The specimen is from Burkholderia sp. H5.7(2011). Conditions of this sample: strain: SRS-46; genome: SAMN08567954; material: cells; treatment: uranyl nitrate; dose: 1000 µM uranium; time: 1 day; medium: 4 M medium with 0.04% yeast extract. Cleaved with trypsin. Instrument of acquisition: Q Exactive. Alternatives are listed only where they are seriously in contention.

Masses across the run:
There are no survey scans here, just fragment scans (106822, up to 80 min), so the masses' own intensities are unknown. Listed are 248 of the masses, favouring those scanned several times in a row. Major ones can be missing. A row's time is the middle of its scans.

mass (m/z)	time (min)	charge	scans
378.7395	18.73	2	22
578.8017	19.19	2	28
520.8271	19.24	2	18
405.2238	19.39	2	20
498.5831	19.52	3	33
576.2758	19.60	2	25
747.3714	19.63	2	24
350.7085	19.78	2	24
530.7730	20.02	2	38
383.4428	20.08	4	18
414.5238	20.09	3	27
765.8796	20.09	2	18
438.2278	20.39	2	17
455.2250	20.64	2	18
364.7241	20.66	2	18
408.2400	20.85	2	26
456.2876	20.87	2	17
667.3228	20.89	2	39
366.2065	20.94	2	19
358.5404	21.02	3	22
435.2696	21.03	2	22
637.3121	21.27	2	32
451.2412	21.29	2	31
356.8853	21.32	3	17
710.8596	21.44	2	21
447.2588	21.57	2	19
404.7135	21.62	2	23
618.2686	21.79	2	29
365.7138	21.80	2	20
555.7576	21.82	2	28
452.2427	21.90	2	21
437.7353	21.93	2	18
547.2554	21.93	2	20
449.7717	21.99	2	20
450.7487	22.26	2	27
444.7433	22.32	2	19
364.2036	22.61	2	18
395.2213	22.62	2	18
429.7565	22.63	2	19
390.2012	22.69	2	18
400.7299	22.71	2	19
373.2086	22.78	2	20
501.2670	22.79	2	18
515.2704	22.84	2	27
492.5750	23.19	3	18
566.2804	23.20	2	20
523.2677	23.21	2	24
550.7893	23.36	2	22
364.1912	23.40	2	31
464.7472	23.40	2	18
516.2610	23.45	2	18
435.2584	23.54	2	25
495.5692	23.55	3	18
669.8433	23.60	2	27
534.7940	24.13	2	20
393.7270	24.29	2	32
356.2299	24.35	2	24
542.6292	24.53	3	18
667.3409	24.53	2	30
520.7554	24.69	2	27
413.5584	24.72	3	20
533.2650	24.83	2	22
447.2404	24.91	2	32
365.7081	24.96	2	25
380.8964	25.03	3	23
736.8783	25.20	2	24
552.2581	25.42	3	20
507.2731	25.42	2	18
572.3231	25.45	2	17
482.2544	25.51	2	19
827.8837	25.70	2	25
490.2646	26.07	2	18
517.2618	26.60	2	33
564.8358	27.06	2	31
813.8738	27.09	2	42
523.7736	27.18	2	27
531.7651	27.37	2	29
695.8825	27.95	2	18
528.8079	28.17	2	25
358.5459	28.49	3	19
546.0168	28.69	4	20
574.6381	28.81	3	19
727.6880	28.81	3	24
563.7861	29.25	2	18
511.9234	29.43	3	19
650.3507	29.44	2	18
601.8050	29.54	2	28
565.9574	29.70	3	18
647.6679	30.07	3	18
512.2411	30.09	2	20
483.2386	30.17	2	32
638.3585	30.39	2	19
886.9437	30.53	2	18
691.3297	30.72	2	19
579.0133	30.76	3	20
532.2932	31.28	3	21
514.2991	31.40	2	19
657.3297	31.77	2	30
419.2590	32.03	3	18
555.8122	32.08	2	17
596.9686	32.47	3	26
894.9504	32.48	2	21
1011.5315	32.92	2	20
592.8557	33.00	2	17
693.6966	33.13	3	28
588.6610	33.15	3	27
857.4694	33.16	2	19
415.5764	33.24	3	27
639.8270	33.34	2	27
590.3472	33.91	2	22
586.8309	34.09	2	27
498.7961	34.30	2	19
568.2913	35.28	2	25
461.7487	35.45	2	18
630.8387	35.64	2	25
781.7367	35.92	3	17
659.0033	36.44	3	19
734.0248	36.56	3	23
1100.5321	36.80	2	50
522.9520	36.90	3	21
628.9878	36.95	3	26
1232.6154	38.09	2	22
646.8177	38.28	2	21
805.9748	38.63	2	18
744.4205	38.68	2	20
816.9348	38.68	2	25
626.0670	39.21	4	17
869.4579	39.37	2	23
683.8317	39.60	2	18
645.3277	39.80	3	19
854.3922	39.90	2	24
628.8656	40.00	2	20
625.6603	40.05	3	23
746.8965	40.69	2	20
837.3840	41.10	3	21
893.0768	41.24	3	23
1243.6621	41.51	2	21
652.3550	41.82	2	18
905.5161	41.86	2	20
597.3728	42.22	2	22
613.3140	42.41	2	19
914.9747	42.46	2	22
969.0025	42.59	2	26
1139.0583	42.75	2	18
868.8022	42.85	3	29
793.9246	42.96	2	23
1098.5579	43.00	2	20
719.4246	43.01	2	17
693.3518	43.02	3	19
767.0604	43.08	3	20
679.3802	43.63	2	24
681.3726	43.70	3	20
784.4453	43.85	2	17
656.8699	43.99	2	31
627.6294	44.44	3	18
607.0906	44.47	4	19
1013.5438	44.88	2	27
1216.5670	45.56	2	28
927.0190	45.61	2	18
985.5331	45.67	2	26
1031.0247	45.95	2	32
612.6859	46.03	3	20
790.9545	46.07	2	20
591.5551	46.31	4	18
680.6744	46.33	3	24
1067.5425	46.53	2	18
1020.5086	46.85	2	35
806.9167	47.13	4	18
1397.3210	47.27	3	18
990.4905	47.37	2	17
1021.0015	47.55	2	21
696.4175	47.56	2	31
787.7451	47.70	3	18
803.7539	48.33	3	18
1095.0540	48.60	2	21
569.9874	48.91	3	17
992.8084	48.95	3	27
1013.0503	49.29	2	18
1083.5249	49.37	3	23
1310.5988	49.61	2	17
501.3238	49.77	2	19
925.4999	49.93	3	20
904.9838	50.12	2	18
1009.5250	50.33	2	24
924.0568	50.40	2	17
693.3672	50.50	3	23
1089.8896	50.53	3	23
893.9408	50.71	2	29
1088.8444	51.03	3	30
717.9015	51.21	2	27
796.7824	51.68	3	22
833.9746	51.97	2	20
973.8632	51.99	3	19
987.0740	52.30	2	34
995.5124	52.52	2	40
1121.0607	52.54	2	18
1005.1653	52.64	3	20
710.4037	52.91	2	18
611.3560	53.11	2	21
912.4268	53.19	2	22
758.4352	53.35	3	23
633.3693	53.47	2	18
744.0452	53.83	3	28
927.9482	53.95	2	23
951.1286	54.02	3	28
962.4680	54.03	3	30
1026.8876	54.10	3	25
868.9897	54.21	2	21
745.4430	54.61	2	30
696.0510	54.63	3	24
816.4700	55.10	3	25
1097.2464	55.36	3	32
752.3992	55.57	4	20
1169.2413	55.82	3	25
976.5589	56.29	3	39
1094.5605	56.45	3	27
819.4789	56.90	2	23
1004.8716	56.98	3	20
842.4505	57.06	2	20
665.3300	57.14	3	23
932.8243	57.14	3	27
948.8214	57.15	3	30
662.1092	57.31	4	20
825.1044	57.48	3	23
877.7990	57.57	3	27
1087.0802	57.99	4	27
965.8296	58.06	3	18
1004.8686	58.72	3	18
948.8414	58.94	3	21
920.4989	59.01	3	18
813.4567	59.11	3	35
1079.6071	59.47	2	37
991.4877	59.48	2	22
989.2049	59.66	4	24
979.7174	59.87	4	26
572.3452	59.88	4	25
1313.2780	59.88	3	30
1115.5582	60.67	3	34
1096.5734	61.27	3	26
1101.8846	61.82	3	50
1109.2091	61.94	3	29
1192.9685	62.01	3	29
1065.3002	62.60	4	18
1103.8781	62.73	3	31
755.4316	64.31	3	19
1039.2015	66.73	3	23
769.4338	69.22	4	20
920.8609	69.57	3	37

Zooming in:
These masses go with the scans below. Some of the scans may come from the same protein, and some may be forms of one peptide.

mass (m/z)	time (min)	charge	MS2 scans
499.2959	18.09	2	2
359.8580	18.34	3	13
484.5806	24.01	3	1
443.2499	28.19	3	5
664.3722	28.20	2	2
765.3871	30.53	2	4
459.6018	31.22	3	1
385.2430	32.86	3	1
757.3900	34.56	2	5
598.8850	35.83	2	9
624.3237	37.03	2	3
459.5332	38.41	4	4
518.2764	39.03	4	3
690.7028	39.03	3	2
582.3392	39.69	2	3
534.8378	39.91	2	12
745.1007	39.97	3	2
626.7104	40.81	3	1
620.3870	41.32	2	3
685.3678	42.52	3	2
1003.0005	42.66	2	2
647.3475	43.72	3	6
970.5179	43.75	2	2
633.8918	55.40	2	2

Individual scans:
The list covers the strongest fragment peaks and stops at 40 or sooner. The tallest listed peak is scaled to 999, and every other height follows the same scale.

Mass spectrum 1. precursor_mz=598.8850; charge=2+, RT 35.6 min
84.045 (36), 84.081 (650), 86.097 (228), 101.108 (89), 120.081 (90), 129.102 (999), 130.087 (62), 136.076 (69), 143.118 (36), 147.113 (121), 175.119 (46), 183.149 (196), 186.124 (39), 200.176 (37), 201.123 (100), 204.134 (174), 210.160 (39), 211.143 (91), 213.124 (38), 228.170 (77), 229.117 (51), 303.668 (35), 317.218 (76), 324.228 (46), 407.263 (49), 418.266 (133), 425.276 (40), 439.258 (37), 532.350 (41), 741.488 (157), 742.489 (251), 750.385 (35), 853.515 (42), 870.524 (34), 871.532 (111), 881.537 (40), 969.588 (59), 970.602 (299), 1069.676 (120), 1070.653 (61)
Top candidate: KVVEPLITLGK (99%)
From: Large ribosomal subunit protein bL17 (rplQ, A0AAQ2BPJ2, Burkholderia cepacia)
Fragment assignments: [(147.113, "y1"), (204.134, "y2"), (317.218, "y3"), (418.266, "y4"), (741.488, "y7"), (870.524, "y8"), (969.588, "y9"), (228.170, "b2"), (129.102, "y1-H2O"), (130.087, "y1-NH3"), (186.124, "y2-H2O"), (210.160, "b2-H2O"), (211.143, "b2-NH3"), (439.258, "b4-NH3"), (101.108, "a1"), (200.176, "a2"), (324.228, "int(PLI)"), (425.276, "int(PLIT)"), (84.045, "immonium E-H2O"), (84.081, "immonium K-NH3"), (86.097, "immonium L/I")]

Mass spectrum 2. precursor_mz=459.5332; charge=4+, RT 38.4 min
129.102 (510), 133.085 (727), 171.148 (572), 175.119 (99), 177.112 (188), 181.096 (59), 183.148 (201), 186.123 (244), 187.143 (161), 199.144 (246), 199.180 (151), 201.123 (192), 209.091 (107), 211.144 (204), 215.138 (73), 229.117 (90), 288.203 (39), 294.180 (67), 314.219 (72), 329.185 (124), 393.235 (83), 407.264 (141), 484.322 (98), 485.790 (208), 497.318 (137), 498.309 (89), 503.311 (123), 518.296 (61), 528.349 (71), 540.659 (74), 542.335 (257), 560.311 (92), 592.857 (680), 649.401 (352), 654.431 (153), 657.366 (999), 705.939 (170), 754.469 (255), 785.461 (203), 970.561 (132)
Top candidate: VVEPLITLGKKPSLANR (99%)
From: Large ribosomal subunit protein bL17 (rplQ, A0AAQ2BPJ2, Burkholderia cepacia)
Fragment assignments: [(175.119, "y1"), (560.311, "y5"), (657.366, "y6"), (329.185, "y6^2"), (785.461, "y7"), (393.235, "y7^2"), (485.790, "y9^2"), (542.335, "y10^2"), (592.857, "y11^2"), (649.401, "y12^2"), (705.939, "y13^2"), (754.469, "y14^2"), (503.311, "y14^3"), (199.144, "b2"), (171.148, "a2"), (183.148, "int(PL-CO)"), (186.123, "int(GK)"), (187.143, "int(IT-CO)"), (201.123, "int(SL)"), (211.144, "int(PL)"), (215.138, "int(IT)"), (229.117, "int(VE)"), (314.219, "int(GKK)")]

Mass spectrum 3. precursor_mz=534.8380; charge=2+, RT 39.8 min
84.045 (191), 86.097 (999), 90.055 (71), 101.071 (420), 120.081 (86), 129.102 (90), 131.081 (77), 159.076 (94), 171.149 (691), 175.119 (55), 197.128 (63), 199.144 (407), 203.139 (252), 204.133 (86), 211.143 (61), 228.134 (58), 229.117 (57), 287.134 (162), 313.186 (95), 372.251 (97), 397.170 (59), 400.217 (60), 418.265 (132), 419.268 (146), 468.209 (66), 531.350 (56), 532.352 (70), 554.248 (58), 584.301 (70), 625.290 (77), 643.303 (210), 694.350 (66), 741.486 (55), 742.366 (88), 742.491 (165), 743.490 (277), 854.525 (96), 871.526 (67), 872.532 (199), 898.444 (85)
Against scan 1, the neutral mass is about 128.09 Da lighter. Recurring here: that scan's y2, y4 and y7.
Top candidate: VVEPLITLGK (99%)
From: Large ribosomal subunit protein bL17 (rplQ, A0AAQ2BPJ2, Burkholderia cepacia)
Fragment assignments: [(204.133, "y2"), (418.265, "y4"), (531.350, "y5"), (741.486, "y7"), (199.144, "b2"), (129.102, "y1-H2O"), (171.149, "a2"), (84.045, "immonium E-H2O"), (86.097, "immonium L/I")]

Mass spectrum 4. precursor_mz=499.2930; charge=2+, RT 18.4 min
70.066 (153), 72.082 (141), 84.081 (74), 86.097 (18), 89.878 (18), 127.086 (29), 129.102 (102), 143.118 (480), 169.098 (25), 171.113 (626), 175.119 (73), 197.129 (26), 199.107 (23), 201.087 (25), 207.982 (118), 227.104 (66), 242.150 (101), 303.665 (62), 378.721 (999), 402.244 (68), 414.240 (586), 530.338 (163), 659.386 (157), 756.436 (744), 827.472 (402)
Top candidate: AVAPEKQVR (99%)
From: Glycine--tRNA ligase beta subunit (glyS, A0A107ETX8, Burkholderia ubonensis)
Fragment assignments: [(175.119, "y1"), (402.244, "y3"), (530.338, "y4"), (659.386, "y5"), (756.436, "y6"), (378.721, "y6^2"), (827.472, "y7"), (414.240, "y7^2"), (171.113, "b2"), (242.150, "b3"), (143.118, "a2"), (169.098, "int(AP)"), (199.107, "int(PE-CO)"), (227.104, "int(PE)"), (70.066, "immonium P"), (72.082, "immonium V"), (84.081, "immonium K-NH3")]

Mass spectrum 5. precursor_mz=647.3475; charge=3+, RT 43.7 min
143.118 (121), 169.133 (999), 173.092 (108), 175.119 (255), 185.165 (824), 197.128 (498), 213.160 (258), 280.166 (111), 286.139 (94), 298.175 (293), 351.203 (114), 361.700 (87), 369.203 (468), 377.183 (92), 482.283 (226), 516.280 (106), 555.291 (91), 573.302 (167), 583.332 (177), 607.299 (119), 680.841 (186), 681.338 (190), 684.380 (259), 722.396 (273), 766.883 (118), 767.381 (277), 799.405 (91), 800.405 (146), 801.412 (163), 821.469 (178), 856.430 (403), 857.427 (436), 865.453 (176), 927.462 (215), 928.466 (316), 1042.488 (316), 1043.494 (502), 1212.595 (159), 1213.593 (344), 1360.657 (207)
Top candidate: IVPVTAFGIDAGDTTLGHR (99%)
From: Glycine--tRNA ligase beta subunit (glyS, A0A107ETX8, Burkholderia ubonensis)
Fragment assignments: [(175.119, "y1"), (369.203, "y3"), (482.283, "y4"), (583.332, "y5"), (684.380, "y6"), (799.405, "y7"), (856.430, "y8"), (927.462, "y9"), (1042.488, "y10"), (1212.595, "y12"), (213.160, "b2"), (185.165, "a2"), (280.166, "int(PVT-H2O)"), (286.139, "int(GID)"), (298.175, "int(PVT)"), (377.183, "int(TAFG)"), (516.280, "int(PVTAF)"), (573.302, "int(PVTAFG)"), (857.427, "y8 M+1")]

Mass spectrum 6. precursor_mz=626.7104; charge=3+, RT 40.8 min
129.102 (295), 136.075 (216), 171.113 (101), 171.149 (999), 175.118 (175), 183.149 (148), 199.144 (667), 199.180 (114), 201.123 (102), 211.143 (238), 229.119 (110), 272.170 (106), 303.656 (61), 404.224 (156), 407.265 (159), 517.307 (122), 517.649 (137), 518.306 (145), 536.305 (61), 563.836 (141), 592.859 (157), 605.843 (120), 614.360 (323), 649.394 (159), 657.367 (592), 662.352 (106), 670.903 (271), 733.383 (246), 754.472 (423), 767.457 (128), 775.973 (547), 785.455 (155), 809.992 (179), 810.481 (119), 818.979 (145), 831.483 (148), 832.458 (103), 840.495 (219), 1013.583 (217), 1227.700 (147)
Compared with scan 2, this peptide measures about 43.01 Da heavier. Shared peaks include scan 2's b2, y1, y6 and y7. Shifted by that mass, divided by the ion's charge: scan 2's y10^2 to 563.836, y11^2 to 614.360, y12^2 to 670.903, y14^2 to 775.973, y14^3 to 517.649.
Top candidate: VVEPLITLGK[Carbamyl]KPSLANR (80%); or VVEPLITLGKK[Carbamyl]PSLANR (5%); or something else (15%)
From: Large ribosomal subunit protein bL17 (rplQ, A0AAQ2BPJ2, Burkholderia cepacia)
Fragment assignments (first sequence): [(175.118, "y1"), (657.367, "y6"), (785.455, "y7"), (1013.583, "y9"), (563.836, "y10^2"), (614.360, "y11^2"), (670.903, "y12^2"), (775.973, "y14^2"), (517.649, "y14^3"), (840.495, "y15^2"), (199.144, "b2"), (767.457, "y7-H2O"), (605.843, "y11-NH3^2"), (831.483, "y15-H2O^2"), (171.149, "a2"), (171.113, "int(LG)"), (183.149, "int(PL-CO)"), (201.123, "int(SL)"), (211.143, "int(PL)"), (229.119, "int(VE)")]

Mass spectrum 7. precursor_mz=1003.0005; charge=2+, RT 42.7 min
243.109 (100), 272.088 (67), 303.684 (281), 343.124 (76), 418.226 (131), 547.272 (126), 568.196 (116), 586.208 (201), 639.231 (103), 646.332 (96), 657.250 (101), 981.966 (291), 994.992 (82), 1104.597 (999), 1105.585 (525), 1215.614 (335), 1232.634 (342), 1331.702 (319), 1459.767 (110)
Top candidate: SESGANGAVQPTLFVEAAEK (90%)
From: Glycine--tRNA ligase beta subunit (glyS, A0A107ETX8, Burkholderia ubonensis)
Fragment assignments: [(418.226, "y4"), (547.272, "y5"), (646.332, "y6"), (1104.597, "y10"), (1232.634, "y11"), (1331.702, "y12"), (1459.767, "y14"), (1215.614, "y11-NH3"), (343.124, "b4-H2O"), (586.208, "b7-NH3"), (657.250, "b8-NH3"), (243.109, "int(GAN)")]

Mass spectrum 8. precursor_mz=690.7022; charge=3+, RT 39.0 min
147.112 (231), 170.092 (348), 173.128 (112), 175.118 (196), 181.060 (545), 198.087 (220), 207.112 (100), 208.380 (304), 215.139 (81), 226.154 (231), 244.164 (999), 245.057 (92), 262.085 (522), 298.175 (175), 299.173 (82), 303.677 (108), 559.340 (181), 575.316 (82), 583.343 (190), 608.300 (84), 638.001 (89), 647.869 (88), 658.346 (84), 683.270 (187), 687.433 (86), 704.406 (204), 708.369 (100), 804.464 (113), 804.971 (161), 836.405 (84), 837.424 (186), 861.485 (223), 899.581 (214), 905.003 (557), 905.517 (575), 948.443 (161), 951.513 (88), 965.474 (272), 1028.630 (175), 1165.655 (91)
Top candidate: NM[Oxidation]SNSLIEHEVIKTTLPK (99%)
From: Large ribosomal subunit protein bL17 (rplQ, A0AAQ2BPJ2, Burkholderia cepacia)
Fragment assignments: [(147.112, "y1"), (244.164, "y2"), (559.340, "y5"), (687.433, "y6"), (899.581, "y8"), (1028.630, "y9"), (583.343, "y10^2"), (647.869, "y11^2"), (704.406, "y12^2"), (804.464, "y14^2"), (861.485, "y15^2"), (905.003, "y16^2"), (262.085, "b2"), (226.154, "y2-H2O"), (198.087, "b2-CH4SO"), (245.057, "b2-NH3"), (215.139, "int(TL)"), (804.971, "y14^2 M+1")]

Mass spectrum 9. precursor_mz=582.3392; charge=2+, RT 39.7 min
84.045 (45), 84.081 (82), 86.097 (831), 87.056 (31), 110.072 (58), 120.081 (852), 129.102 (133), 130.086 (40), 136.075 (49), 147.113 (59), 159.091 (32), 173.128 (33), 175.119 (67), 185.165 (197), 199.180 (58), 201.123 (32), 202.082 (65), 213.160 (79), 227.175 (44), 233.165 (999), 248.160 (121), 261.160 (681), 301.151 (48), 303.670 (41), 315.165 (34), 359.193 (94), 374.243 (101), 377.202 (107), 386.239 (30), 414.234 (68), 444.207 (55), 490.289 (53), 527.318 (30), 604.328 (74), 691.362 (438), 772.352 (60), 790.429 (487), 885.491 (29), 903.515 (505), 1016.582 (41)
Top candidate: FLIVSNIETK (99%)
From: Glycine--tRNA ligase beta subunit (glyS, A0A107ETX8, Burkholderia ubonensis)
Fragment assignments: [(147.113, "y1"), (248.160, "y2"), (377.202, "y3"), (490.289, "y4"), (604.328, "y5"), (691.362, "y6"), (790.429, "y7"), (903.515, "y8"), (261.160, "b2"), (374.243, "b3"), (129.102, "y1-H2O"), (130.086, "y1-NH3"), (359.193, "y3-H2O"), (233.165, "a2"), (185.165, "int(IV-CO)"), (199.180, "int(LI-CO)"), (202.082, "int(SN)"), (213.160, "int(IV)"), (227.175, "int(LI)"), (301.151, "int(VSN)"), (315.165, "int(SNI)"), (414.234, "int(IVSN)"), (444.207, "int(SNIE)"), (84.045, "immonium E-H2O"), (84.081, "immonium K-NH3"), (86.097, "immonium L/I"), (87.056, "immonium N"), (120.081, "immonium F")]

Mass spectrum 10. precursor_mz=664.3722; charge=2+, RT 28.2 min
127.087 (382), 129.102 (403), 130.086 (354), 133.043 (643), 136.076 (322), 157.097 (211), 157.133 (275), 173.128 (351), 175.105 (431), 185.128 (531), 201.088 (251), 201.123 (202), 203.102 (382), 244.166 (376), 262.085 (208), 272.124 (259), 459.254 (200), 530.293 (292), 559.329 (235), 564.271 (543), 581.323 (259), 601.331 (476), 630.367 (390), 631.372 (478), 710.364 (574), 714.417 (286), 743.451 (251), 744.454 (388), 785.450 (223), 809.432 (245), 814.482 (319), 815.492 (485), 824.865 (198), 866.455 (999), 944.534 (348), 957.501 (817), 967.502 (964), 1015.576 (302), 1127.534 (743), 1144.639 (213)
Top candidate: LAEAEALAAANKR (90%)
From: Glycine--tRNA ligase beta subunit (glyS, A0A107ETX8, Burkholderia ubonensis)
Fragment assignments: [(559.329, "y5"), (630.367, "y6"), (743.451, "y7"), (814.482, "y8"), (185.128, "b2"), (157.133, "a2")]
Another precursor seems to contribute: TTC[Carbamidomethyl]TGVEMFRK, charge 2, m/z 665.32; its peaks: b2 203.102, y4 581.323, y5 710.364, y6 809.432, y7 866.455, y8 967.502, y9 1127.534

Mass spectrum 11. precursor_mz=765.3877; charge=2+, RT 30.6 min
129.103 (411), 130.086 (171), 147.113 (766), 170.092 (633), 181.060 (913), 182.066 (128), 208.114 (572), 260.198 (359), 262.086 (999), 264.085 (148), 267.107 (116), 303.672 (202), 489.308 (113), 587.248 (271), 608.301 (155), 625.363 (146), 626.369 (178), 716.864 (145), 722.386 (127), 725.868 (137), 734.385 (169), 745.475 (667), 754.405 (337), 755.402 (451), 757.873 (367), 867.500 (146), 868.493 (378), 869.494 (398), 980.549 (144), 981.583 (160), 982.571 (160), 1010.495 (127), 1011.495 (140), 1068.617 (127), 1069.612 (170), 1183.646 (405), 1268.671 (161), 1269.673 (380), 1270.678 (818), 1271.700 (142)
Top candidate: NM[Oxidation]SNSLIEHEVIK (99%)
From: Large ribosomal subunit protein bL17 (rplQ, A0AAQ2BPJ2, Burkholderia cepacia)
Fragment assignments: [(147.113, "y1"), (260.198, "y2"), (625.363, "y5"), (754.405, "y6"), (867.500, "y7"), (1268.671, "y11"), (262.086, "b2"), (129.103, "y1-H2O"), (130.086, "y1-NH3")]

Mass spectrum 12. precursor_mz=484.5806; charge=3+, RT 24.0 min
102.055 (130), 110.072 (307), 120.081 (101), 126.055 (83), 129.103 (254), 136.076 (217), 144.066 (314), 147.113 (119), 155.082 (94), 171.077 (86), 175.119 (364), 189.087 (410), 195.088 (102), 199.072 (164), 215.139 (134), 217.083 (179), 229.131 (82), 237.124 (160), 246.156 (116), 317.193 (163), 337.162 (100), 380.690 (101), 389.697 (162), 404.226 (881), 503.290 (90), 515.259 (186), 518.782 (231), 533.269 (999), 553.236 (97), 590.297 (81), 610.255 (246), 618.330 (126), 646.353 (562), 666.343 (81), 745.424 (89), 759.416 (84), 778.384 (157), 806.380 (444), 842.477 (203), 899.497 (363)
Top candidate: TQAYERGIEWAK (65%); or HVPGSEAQTLDAAR (5%); or something else (30%)
From: Uncharacterized protein (WJ53_22480, A0AB73FWA1, Burkholderia ubonensis), if the peptide is right
Fragment assignments (first sequence): [(147.113, "y1"), (404.226, "y3"), (533.269, "y4"), (646.353, "y5"), (806.380, "b7"), (129.103, "y1-H2O"), (515.259, "y4-H2O"), (778.384, "a7"), (102.055, "immonium E"), (136.076, "immonium Y")]

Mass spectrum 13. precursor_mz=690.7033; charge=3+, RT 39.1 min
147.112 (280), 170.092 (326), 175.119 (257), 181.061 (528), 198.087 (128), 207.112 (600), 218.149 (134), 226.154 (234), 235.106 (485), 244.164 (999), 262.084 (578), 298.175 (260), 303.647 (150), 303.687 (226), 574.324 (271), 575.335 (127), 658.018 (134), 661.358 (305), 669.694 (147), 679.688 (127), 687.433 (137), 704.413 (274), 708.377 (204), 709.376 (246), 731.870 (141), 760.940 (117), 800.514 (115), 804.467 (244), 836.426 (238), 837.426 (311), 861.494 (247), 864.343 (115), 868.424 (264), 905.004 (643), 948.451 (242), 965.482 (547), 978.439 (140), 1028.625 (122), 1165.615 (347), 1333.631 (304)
The same precursor as scan 8 and at about the same time. Shared peaks include that scan's y1, y2, y6, y9, y12^2, y14^2, y15^2 and y16^2.
Top candidate: NM[Oxidation]SNSLIEHEVIKTTLPK (99%)
From: Large ribosomal subunit protein bL17 (rplQ, A0AAQ2BPJ2, Burkholderia cepacia)
Fragment assignments: [(147.112, "y1"), (244.164, "y2"), (687.433, "y6"), (800.514, "y7"), (1028.625, "y9"), (704.413, "y12^2"), (760.940, "y13^2"), (804.467, "y14^2"), (861.494, "y15^2"), (905.004, "y16^2"), (262.084, "b2"), (226.154, "y2-H2O"), (198.087, "b2-CH4SO")]

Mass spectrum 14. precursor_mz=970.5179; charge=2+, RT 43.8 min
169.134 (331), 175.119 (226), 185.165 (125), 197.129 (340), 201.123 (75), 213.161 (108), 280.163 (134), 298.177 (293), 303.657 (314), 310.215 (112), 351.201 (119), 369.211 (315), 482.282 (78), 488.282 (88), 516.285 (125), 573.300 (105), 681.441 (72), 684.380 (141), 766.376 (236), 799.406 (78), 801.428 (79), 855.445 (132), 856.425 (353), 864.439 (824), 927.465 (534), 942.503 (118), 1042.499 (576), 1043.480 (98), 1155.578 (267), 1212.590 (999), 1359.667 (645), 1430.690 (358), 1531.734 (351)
The same neutral mass as scan 5, at another charge and at about the same time. The peaks in common include that scan's y1, y4, y6, y7, y8, y9, y10 and y12.
Top candidate: IVPVTAFGIDAGDTTLGHR (99%)
From: Glycine--tRNA ligase beta subunit (glyS, A0A107ETX8, Burkholderia ubonensis)
Fragment assignments: [(175.119, "y1"), (482.282, "y4"), (684.380, "y6"), (799.406, "y7"), (856.425, "y8"), (927.465, "y9"), (1042.499, "y10"), (1155.578, "y11"), (1212.590, "y12"), (1359.667, "y13"), (1430.690, "y14"), (1531.734, "y15"), (766.376, "y15^2"), (864.439, "y17^2"), (213.161, "b2"), (310.215, "b3"), (855.445, "y17-H2O^2"), (185.165, "a2"), (169.134, "int(VP-CO)"), (197.129, "int(VP)"), (201.123, "int(VT)"), (280.163, "int(PVT-H2O)"), (298.177, "int(PVT)"), (369.211, "int(PVTA)"), (516.285, "int(PVTAF)"), (573.300, "int(PVTAFG)")]

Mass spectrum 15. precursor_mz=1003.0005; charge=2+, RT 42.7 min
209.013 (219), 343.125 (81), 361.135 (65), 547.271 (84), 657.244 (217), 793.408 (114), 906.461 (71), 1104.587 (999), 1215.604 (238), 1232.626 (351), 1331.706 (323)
The same precursor as scan 7 and at about the same time. The peaks in common include that scan's y5, y10 and y12.
Top candidate: SESGANGAVQPTLFVEAAEK (90%)
From: Glycine--tRNA ligase beta subunit (glyS, A0A107ETX8, Burkholderia ubonensis)
Fragment assignments: [(547.271, "y5"), (793.408, "y7"), (1104.587, "y10"), (1331.706, "y12"), (361.135, "b4"), (343.125, "b4-H2O"), (657.244, "b8-NH3")]

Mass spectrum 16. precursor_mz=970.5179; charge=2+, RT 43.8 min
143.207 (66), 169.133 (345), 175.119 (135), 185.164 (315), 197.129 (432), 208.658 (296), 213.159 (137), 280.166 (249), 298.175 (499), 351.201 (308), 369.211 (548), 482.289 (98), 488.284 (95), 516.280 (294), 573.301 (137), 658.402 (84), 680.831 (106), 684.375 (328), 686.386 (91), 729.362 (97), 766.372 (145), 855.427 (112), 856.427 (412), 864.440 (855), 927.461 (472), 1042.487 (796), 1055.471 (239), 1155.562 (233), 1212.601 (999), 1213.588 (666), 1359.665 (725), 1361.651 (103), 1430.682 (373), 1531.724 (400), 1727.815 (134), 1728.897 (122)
Same precursor as scan 14 and at about the same time. Shared peaks include that scan's y10, y11, y12, y13, y14, y15, y15^2 and y17^2.
Top candidate: IVPVTAFGIDAGDTTLGHR (99%)
From: Glycine--tRNA ligase beta subunit (glyS, A0A107ETX8, Burkholderia ubonensis)
Fragment assignments: [(175.119, "y1"), (482.289, "y4"), (684.375, "y6"), (856.427, "y8"), (927.461, "y9"), (1042.487, "y10"), (1155.562, "y11"), (1212.601, "y12"), (1359.665, "y13"), (1430.682, "y14"), (1531.724, "y15"), (766.372, "y15^2"), (864.440, "y17^2"), (213.159, "b2"), (855.427, "y17-H2O^2"), (185.164, "a2"), (169.133, "int(VP-CO)"), (197.129, "int(VP)"), (280.166, "int(PVT-H2O)"), (298.175, "int(PVT)"), (369.211, "int(PVTA)"), (516.280, "int(PVTAF)"), (573.301, "int(PVTAFG)")]

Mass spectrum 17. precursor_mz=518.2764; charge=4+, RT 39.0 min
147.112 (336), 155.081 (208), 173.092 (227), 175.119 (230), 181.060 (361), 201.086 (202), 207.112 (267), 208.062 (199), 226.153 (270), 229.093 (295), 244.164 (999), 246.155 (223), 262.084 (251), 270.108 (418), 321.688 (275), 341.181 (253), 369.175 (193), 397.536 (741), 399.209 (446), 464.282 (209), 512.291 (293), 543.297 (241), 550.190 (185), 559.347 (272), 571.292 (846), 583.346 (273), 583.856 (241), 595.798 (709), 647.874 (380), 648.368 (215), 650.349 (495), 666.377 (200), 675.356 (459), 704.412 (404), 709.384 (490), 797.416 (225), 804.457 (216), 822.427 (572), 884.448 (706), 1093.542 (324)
Same neutral mass as scan 8, in a different charge state and at about the same time. Recurring here: that scan's b2, y1, y2, y5, y10^2, y11^2, y12^2 and y14^2.
Top candidate: NM[Oxidation]SNSLIEHEVIKTTLPK (99%)
From: Large ribosomal subunit protein bL17 (rplQ, A0AAQ2BPJ2, Burkholderia cepacia)
Fragment assignments: [(147.112, "y1"), (244.164, "y2"), (559.347, "y5"), (583.346, "y10^2"), (647.874, "y11^2"), (704.412, "y12^2"), (804.457, "y14^2"), (262.084, "b2"), (550.190, "b5"), (226.153, "y2-H2O")]

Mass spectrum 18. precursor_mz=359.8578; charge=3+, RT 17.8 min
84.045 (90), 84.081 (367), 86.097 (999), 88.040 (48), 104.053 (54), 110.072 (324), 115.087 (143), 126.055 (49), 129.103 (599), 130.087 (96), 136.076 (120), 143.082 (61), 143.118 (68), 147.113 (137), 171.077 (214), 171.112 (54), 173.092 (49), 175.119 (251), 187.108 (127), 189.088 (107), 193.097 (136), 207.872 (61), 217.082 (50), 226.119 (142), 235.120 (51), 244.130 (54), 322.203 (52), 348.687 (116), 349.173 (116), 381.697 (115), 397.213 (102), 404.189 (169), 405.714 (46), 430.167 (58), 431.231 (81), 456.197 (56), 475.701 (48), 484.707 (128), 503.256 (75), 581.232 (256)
Top candidate: not identified

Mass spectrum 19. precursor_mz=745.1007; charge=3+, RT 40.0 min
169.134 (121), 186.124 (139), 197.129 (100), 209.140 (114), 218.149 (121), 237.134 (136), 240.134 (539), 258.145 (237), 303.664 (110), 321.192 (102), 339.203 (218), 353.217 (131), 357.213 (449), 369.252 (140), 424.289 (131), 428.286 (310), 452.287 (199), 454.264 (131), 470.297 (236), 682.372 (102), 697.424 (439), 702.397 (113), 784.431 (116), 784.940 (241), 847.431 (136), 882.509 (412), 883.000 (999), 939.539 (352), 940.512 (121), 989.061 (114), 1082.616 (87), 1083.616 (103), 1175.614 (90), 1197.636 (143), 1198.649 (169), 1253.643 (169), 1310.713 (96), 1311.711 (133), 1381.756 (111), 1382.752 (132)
Top candidate: EKVLPVSVALDAEGKPTAPLAK (99%)
From: Glycine--tRNA ligase beta subunit (glyS, A0A107ETX8, Burkholderia ubonensis)
Fragment assignments: [(218.149, "y2"), (428.286, "y4"), (697.424, "y7"), (1082.616, "y11"), (1197.636, "y12"), (1310.713, "y13"), (1381.756, "y14"), (784.431, "y16^2"), (882.509, "y18^2"), (258.145, "b2"), (357.213, "b3"), (470.297, "b4"), (682.372, "y14-H2O^2"), (240.134, "b2-H2O"), (339.203, "b3-H2O"), (452.287, "b4-H2O"), (169.134, "int(PV-CO)"), (186.124, "int(GK)"), (197.129, "int(PV)"), (353.217, "int(APLA)"), (454.264, "int(PVSVA)"), (1083.616, "y11 M+1"), (1198.649, "y12 M+1"), (1311.711, "y13 M+1"), (1382.752, "y14 M+1")]

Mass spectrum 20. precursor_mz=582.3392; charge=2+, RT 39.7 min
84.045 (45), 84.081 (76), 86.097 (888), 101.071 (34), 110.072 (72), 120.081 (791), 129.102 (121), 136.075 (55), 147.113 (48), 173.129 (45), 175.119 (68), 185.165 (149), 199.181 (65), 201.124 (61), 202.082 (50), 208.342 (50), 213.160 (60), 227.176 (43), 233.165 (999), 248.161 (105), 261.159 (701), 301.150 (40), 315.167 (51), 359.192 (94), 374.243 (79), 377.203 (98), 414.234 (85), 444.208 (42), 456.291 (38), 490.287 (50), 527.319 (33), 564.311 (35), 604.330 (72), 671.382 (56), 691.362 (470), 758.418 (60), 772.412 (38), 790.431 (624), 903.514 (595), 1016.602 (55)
The same precursor as scan 9 and at about the same time. Shared peaks include scan 9's y1, y2, y3, y4, y5, y6, y7 and y8.
Top candidate: FLIVSNIETK (99%)
From: Glycine--tRNA ligase beta subunit (glyS, A0A107ETX8, Burkholderia ubonensis)
Fragment assignments: [(147.113, "y1"), (248.161, "y2"), (377.203, "y3"), (490.287, "y4"), (604.330, "y5"), (691.362, "y6"), (790.431, "y7"), (903.514, "y8"), (1016.602, "y9"), (261.159, "b2"), (374.243, "b3"), (129.102, "y1-H2O"), (359.192, "y3-H2O"), (233.165, "a2"), (185.165, "int(IV-CO)"), (199.181, "int(LI-CO)"), (202.082, "int(SN)"), (213.160, "int(IV)"), (227.176, "int(LI)"), (301.150, "int(VSN)"), (315.167, "int(SNI)"), (414.234, "int(IVSN)"), (444.208, "int(SNIE)"), (84.045, "immonium E-H2O"), (84.081, "immonium K-NH3"), (86.097, "immonium L/I"), (120.081, "immonium F")]

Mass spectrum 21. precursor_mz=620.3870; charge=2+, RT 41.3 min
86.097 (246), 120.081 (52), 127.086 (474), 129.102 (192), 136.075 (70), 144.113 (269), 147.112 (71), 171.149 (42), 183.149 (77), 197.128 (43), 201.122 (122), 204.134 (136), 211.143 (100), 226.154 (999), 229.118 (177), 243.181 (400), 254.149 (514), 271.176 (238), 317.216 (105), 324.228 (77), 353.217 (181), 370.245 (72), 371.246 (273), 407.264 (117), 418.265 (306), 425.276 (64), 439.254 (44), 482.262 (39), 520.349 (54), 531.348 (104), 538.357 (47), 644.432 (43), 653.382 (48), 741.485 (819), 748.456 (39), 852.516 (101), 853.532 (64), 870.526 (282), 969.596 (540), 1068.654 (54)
Relative to scan 1, this peptide measures about 43.00 Da heavier. Recurring here: scan 1's y1, y2, y3, y4, y7, y8 and y9. Shifted by that mass: that scan's b2 to 271.176.
Top candidate: K[Carbamyl]VVEPLITLGK (85%); or something else (15%)
From: Large ribosomal subunit protein bL17 (rplQ, A0AAQ2BPJ2, Burkholderia cepacia)
Fragment assignments: [(147.112, "y1"), (204.134, "y2"), (317.216, "y3"), (418.265, "y4"), (531.348, "y5"), (644.432, "y6"), (741.485, "y7"), (371.246, "y7^2"), (870.526, "y8"), (969.596, "y9"), (1068.654, "y10"), (271.176, "b2"), (370.245, "b3"), (129.102, "y1-H2O"), (852.516, "y8-H2O"), (254.149, "b2-NH3"), (353.217, "b3-NH3"), (482.262, "b4-NH3"), (144.113, "a1"), (243.181, "a2"), (183.149, "int(PL-CO)"), (201.122, "int(VE-CO)"), (211.143, "int(PL)"), (229.118, "int(VE)"), (324.228, "int(PLI)"), (425.276, "int(PLIT)"), (439.254, "int(VEPL)"), (538.357, "int(PLITL)"), (86.097, "immonium L/I")]

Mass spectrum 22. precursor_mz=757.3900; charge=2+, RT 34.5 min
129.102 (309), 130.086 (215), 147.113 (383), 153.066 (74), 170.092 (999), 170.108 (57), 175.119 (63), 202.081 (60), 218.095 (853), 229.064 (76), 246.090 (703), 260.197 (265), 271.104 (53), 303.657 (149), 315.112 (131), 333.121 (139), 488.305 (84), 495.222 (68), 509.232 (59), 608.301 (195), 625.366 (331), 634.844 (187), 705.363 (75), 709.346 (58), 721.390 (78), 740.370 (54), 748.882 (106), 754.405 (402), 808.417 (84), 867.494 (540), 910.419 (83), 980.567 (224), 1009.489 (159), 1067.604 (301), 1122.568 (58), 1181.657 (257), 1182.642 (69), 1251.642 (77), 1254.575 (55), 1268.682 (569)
Compared with scan 11, the neutral mass is about 16.00 Da lighter. Recurring here: scan 11's y1, y2, y5, y6, y7 and y11. Moved by the same mass: that scan's b2 to 246.090.
Top candidate: NMSNSLIEHEVIK (99%)
From: Large ribosomal subunit protein bL17 (rplQ, A0AAQ2BPJ2, Burkholderia cepacia)
Fragment assignments: [(147.113, "y1"), (260.197, "y2"), (488.305, "y4"), (625.366, "y5"), (754.405, "y6"), (867.494, "y7"), (980.567, "y8"), (1067.604, "y9"), (1181.657, "y10"), (1268.682, "y11"), (634.844, "y11^2"), (246.090, "b2"), (333.121, "b3"), (1254.575, "b11"), (129.102, "y1-H2O"), (130.086, "y1-NH3"), (1251.642, "y11-NH3"), (229.064, "b2-NH3"), (315.112, "b3-H2O"), (218.095, "a2"), (748.882, "precursor-NH3^2"), (202.081, "int(SN)"), (495.222, "int(EHEV)"), (509.232, "int(IEHE)")]

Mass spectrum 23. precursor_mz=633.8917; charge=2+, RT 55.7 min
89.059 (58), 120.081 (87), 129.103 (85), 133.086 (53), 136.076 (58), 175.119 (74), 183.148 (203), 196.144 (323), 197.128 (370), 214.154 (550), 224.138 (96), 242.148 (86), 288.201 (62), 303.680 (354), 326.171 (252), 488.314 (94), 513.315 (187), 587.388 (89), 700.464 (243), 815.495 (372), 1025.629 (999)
Top candidate: QLPLDLVSLLR (99%)
From: Glycine--tRNA ligase beta subunit (glyS, A0A107ETX8, Burkholderia ubonensis)
Fragment assignments: [(175.119, "y1"), (288.201, "y2"), (488.314, "y4"), (587.388, "y5"), (700.464, "y6"), (815.495, "y7"), (1025.629, "y9"), (513.315, "y9^2"), (242.148, "b2"), (224.138, "b2-H2O"), (214.154, "a2"), (326.171, "int(PLD)")]

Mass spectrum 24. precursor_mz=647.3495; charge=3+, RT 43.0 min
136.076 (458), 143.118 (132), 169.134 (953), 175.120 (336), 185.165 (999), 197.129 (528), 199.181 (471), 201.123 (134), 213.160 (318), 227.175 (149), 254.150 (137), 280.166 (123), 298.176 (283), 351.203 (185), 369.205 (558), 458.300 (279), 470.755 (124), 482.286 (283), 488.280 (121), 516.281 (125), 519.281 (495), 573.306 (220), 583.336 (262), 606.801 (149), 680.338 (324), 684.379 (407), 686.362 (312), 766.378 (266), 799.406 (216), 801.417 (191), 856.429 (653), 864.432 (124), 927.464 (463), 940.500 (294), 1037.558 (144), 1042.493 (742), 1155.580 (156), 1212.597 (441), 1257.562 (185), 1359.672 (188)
The same neutral mass as scan 14, in a different charge state. The peaks in common include that scan's y8, y9, y10, y11, y12, y13, y15^2 and y17^2.
Top candidate: IVPVTAFGIDAGDTTLGHR (99%)
From: Glycine--tRNA ligase beta subunit (glyS, A0A107ETX8, Burkholderia ubonensis)
Fragment assignments: [(175.120, "y1"), (369.205, "y3"), (482.286, "y4"), (583.336, "y5"), (684.379, "y6"), (799.406, "y7"), (856.429, "y8"), (927.464, "y9"), (1042.493, "y10"), (1155.580, "y11"), (1212.597, "y12"), (606.801, "y12^2"), (1359.672, "y13"), (680.338, "y13^2"), (766.378, "y15^2"), (864.432, "y17^2"), (213.160, "b2"), (185.165, "a2"), (169.134, "int(VP-CO)"), (197.129, "int(VP)"), (201.123, "int(VT)"), (280.166, "int(PVT-H2O)"), (298.176, "int(PVT)"), (516.281, "int(PVTAF)"), (573.306, "int(PVTAFG)")]

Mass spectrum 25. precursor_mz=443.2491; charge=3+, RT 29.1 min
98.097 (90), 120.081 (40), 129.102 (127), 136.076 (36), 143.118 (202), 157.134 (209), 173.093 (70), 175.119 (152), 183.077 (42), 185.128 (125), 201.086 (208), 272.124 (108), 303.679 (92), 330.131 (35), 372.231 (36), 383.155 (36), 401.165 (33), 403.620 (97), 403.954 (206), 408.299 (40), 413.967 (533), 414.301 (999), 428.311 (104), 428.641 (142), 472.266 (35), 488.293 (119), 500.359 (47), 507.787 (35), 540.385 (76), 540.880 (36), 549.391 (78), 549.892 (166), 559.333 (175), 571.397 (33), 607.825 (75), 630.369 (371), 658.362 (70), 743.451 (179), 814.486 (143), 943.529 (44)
The same neutral mass as scan 10, at another charge. The peaks in common include that scan's b2, y5, y6, y7 and y8.
Top candidate: LAEAEALAAANKR (99%)
From: Glycine--tRNA ligase beta subunit (glyS, A0A107ETX8, Burkholderia ubonensis)
Fragment assignments: [(175.119, "y1"), (488.293, "y4"), (559.333, "y5"), (630.369, "y6"), (743.451, "y7"), (372.231, "y7^2"), (814.486, "y8"), (943.529, "y9"), (472.266, "y9^2"), (507.787, "y10^2"), (607.825, "y12^2"), (185.128, "b2"), (157.134, "a2"), (272.124, "int(AEA)"), (330.131, "int(EAE)"), (401.165, "int(AEAE)")]

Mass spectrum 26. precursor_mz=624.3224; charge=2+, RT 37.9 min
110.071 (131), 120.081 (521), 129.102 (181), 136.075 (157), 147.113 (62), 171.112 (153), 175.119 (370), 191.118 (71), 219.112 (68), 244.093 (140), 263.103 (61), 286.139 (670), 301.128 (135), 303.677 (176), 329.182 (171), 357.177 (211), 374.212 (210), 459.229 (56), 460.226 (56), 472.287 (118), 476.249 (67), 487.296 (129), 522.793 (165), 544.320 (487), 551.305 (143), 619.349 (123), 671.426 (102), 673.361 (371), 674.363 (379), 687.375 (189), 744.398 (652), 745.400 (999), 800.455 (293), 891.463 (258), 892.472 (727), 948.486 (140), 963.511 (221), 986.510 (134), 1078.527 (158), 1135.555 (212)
Top candidate: LGDAFAEGLAQR (99%)
From: Glycine--tRNA ligase beta subunit (glyS, A0A107ETX8, Burkholderia ubonensis)
Fragment assignments: [(175.119, "y1"), (374.212, "y3"), (487.296, "y4"), (544.320, "y5"), (673.361, "y6"), (744.398, "y7"), (891.463, "y8"), (171.112, "b2"), (286.139, "b3"), (357.177, "b4"), (329.182, "a4"), (191.118, "int(AF-CO)"), (219.112, "int(AF)"), (244.093, "int(GDA)"), (120.081, "immonium F")]

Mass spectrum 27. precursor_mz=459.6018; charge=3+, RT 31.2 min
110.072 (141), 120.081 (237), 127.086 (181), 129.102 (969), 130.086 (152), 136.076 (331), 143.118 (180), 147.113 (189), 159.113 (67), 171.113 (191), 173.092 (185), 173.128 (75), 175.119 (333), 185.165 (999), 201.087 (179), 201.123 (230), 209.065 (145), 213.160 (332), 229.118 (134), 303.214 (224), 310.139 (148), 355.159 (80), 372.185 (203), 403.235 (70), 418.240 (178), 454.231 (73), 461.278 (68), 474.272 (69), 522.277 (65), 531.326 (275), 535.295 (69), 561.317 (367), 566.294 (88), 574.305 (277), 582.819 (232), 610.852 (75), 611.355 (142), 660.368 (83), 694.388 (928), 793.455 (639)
Top candidate: no reliable match

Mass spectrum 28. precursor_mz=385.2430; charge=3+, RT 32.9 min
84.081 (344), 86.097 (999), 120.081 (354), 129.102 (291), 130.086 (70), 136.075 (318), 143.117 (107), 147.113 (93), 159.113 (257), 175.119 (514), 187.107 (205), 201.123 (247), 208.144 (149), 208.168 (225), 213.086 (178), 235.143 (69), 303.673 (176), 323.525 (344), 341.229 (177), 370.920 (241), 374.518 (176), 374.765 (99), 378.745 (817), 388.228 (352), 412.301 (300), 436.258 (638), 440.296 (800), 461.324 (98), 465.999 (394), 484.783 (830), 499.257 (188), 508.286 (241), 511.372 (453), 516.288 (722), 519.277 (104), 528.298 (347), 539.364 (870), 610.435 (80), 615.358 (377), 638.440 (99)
Top candidate: RLAVVVQNVR (99%)
From: Glycine--tRNA ligase beta subunit (glyS, A0A107ETX8, Burkholderia ubonensis)
Fragment assignments: [(175.119, "y1"), (388.228, "y3"), (516.288, "y4"), (615.358, "y5"), (341.229, "b3"), (440.296, "b4"), (539.364, "b5"), (638.440, "b6"), (499.257, "y4-NH3"), (412.301, "a4"), (511.372, "a5"), (610.435, "a6"), (86.097, "immonium L/I")]

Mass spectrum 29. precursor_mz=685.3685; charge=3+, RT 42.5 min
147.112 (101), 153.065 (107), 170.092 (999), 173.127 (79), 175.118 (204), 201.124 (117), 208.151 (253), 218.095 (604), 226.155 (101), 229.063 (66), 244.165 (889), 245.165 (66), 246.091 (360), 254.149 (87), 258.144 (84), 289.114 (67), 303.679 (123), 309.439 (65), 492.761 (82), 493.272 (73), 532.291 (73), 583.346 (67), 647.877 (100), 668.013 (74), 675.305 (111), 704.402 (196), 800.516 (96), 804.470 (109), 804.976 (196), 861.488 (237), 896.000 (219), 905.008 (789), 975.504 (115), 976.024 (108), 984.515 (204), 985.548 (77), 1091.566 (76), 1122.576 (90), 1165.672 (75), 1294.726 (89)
Against scan 17, this peptide measures about 15.99 Da lighter. The peaks in common include scan 17's y1, y2, y10^2, y11^2, y12^2 and y14^2. Moved by the same mass: scan 17's b2 to 246.091.
Top candidate: NMSNSLIEHEVIKTTLPK (99%)
From: Large ribosomal subunit protein bL17 (rplQ, A0AAQ2BPJ2, Burkholderia cepacia)
Fragment assignments: [(147.112, "y1"), (244.165, "y2"), (800.516, "y7"), (1165.672, "y10"), (583.346, "y10^2"), (1294.726, "y11"), (647.877, "y11^2"), (704.402, "y12^2"), (804.470, "y14^2"), (861.488, "y15^2"), (905.008, "y16^2"), (246.091, "b2"), (226.155, "y2-H2O"), (896.000, "y16-H2O^2"), (229.063, "b2-NH3"), (218.095, "a2"), (173.127, "int(SL-CO)"), (201.124, "int(SL)"), (289.114, "int(SNS)"), (493.272, "int(LIEH)"), (804.976, "y14^2 M+1")]

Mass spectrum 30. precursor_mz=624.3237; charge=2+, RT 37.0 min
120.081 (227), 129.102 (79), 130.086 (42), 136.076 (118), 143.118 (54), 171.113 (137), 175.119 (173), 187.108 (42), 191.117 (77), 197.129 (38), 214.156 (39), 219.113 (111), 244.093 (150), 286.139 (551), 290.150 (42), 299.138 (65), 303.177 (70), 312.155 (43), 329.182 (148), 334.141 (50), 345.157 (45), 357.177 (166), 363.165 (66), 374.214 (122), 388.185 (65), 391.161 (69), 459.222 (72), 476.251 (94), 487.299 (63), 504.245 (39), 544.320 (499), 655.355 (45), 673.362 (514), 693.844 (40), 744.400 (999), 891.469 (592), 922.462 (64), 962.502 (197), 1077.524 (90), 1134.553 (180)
Same precursor as scan 26. The peaks in common include that scan's b4, y1, y3, y4, y5, y6, y7 and y8.
Top candidate: LGDAFAEGLAQR (99%)
From: Glycine--tRNA ligase beta subunit (glyS, A0A107ETX8, Burkholderia ubonensis)
Fragment assignments: [(175.119, "y1"), (303.177, "y2"), (374.214, "y3"), (487.299, "y4"), (544.320, "y5"), (673.362, "y6"), (744.400, "y7"), (891.469, "y8"), (962.502, "y9"), (1077.524, "y10"), (1134.553, "y11"), (171.113, "b2"), (286.139, "b3"), (357.177, "b4"), (504.245, "b5"), (655.355, "y6-H2O"), (143.118, "a2"), (329.182, "a4"), (476.251, "a5"), (191.117, "int(AF-CO)"), (219.113, "int(AF)"), (244.093, "int(GDA)"), (290.150, "int(AFA)"), (334.141, "int(DAF)"), (391.161, "int(GDAF)"), (120.081, "immonium F")]

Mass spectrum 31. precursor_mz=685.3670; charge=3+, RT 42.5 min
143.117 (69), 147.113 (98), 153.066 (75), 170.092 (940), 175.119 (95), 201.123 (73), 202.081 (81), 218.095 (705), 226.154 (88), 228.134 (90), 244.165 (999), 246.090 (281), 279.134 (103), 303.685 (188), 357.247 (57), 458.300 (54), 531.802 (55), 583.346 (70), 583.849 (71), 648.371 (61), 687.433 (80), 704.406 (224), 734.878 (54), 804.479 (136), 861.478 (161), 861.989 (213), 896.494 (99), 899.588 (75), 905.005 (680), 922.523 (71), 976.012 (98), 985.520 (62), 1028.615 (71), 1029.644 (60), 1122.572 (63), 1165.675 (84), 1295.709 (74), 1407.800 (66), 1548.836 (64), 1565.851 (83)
The same precursor as scan 29 and at about the same time. Recurring here: that scan's y1, y2, y10, y10^2, y12^2, y14^2, y15^2 and y16^2.
Top candidate: NMSNSLIEHEVIKTTLPK (99%)
From: Large ribosomal subunit protein bL17 (rplQ, A0AAQ2BPJ2, Burkholderia cepacia)
Fragment assignments: [(147.113, "y1"), (244.165, "y2"), (357.247, "y3"), (458.300, "y4"), (687.433, "y6"), (899.588, "y8"), (1028.615, "y9"), (1165.675, "y10"), (583.346, "y10^2"), (1407.800, "y12"), (704.406, "y12^2"), (804.479, "y14^2"), (861.478, "y15^2"), (905.005, "y16^2"), (246.090, "b2"), (226.154, "y2-H2O"), (896.494, "y16-NH3^2"), (218.095, "a2"), (201.123, "int(SL)"), (202.081, "int(SN)"), (583.849, "y10^2 M+1")]

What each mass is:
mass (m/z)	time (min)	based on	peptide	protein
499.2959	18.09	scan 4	AVAPEKQVR	glyS
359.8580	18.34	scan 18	not assigned	-
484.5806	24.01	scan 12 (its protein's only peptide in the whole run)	TQAYERGIEWAK (uncertain)	Uncharacterized protein (A0AB73FWA1), if the peptide is right (rests on one peptide)
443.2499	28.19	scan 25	LAEAEALAAANKR	glyS
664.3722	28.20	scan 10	LAEAEALAAANKR	glyS
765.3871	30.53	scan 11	NM[Oxidation]SNSLIEHEVIK	rplQ
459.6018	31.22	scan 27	not assigned	-
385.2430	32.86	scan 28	RLAVVVQNVR	glyS
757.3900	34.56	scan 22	NMSNSLIEHEVIK	rplQ
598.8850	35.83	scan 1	KVVEPLITLGK	rplQ
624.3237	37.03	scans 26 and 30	LGDAFAEGLAQR	glyS
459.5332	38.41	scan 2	VVEPLITLGKKPSLANR	rplQ
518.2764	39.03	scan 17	NM[Oxidation]SNSLIEHEVIKTTLPK	rplQ
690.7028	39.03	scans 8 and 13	NM[Oxidation]SNSLIEHEVIKTTLPK	rplQ
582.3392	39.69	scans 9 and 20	FLIVSNIETK	glyS
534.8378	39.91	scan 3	VVEPLITLGK	rplQ
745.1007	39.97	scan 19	EKVLPVSVALDAEGKPTAPLAK	glyS
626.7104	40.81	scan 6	VVEPLITLGK[Carbamyl]KPSLANR (site uncertain)	rplQ
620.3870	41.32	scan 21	K[Carbamyl]VVEPLITLGK	rplQ
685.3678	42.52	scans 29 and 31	NMSNSLIEHEVIKTTLPK	rplQ
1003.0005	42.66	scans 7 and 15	SESGANGAVQPTLFVEAAEK	glyS
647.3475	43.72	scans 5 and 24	IVPVTAFGIDAGDTTLGHR	glyS
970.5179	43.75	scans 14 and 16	IVPVTAFGIDAGDTTLGHR	glyS
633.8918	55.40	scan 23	QLPLDLVSLLR	glyS

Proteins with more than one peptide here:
- Scans 1, 2, 3, 6, 8, 11, 13, 17, 21, 22, 29 and 31: 5 peptides of Large ribosomal subunit protein bL17 (rplQ, A0AAQ2BPJ2, Burkholderia cepacia). These scans cover residues 23-40 and 46-63 of its 131 residues.
- Scans 4, 5, 7, 9, 10, 14, 15, 16, 19, 20, 23, 24, 25, 26, 28 and 30: 9 peptides of Glycine--tRNA ligase beta subunit (glyS, A0A107ETX8, Burkholderia ubonensis). These scans cover residues 26-37, 58-98, 183-201, 310-319, 504-514, 582-594 and 602-621 of its 699 residues.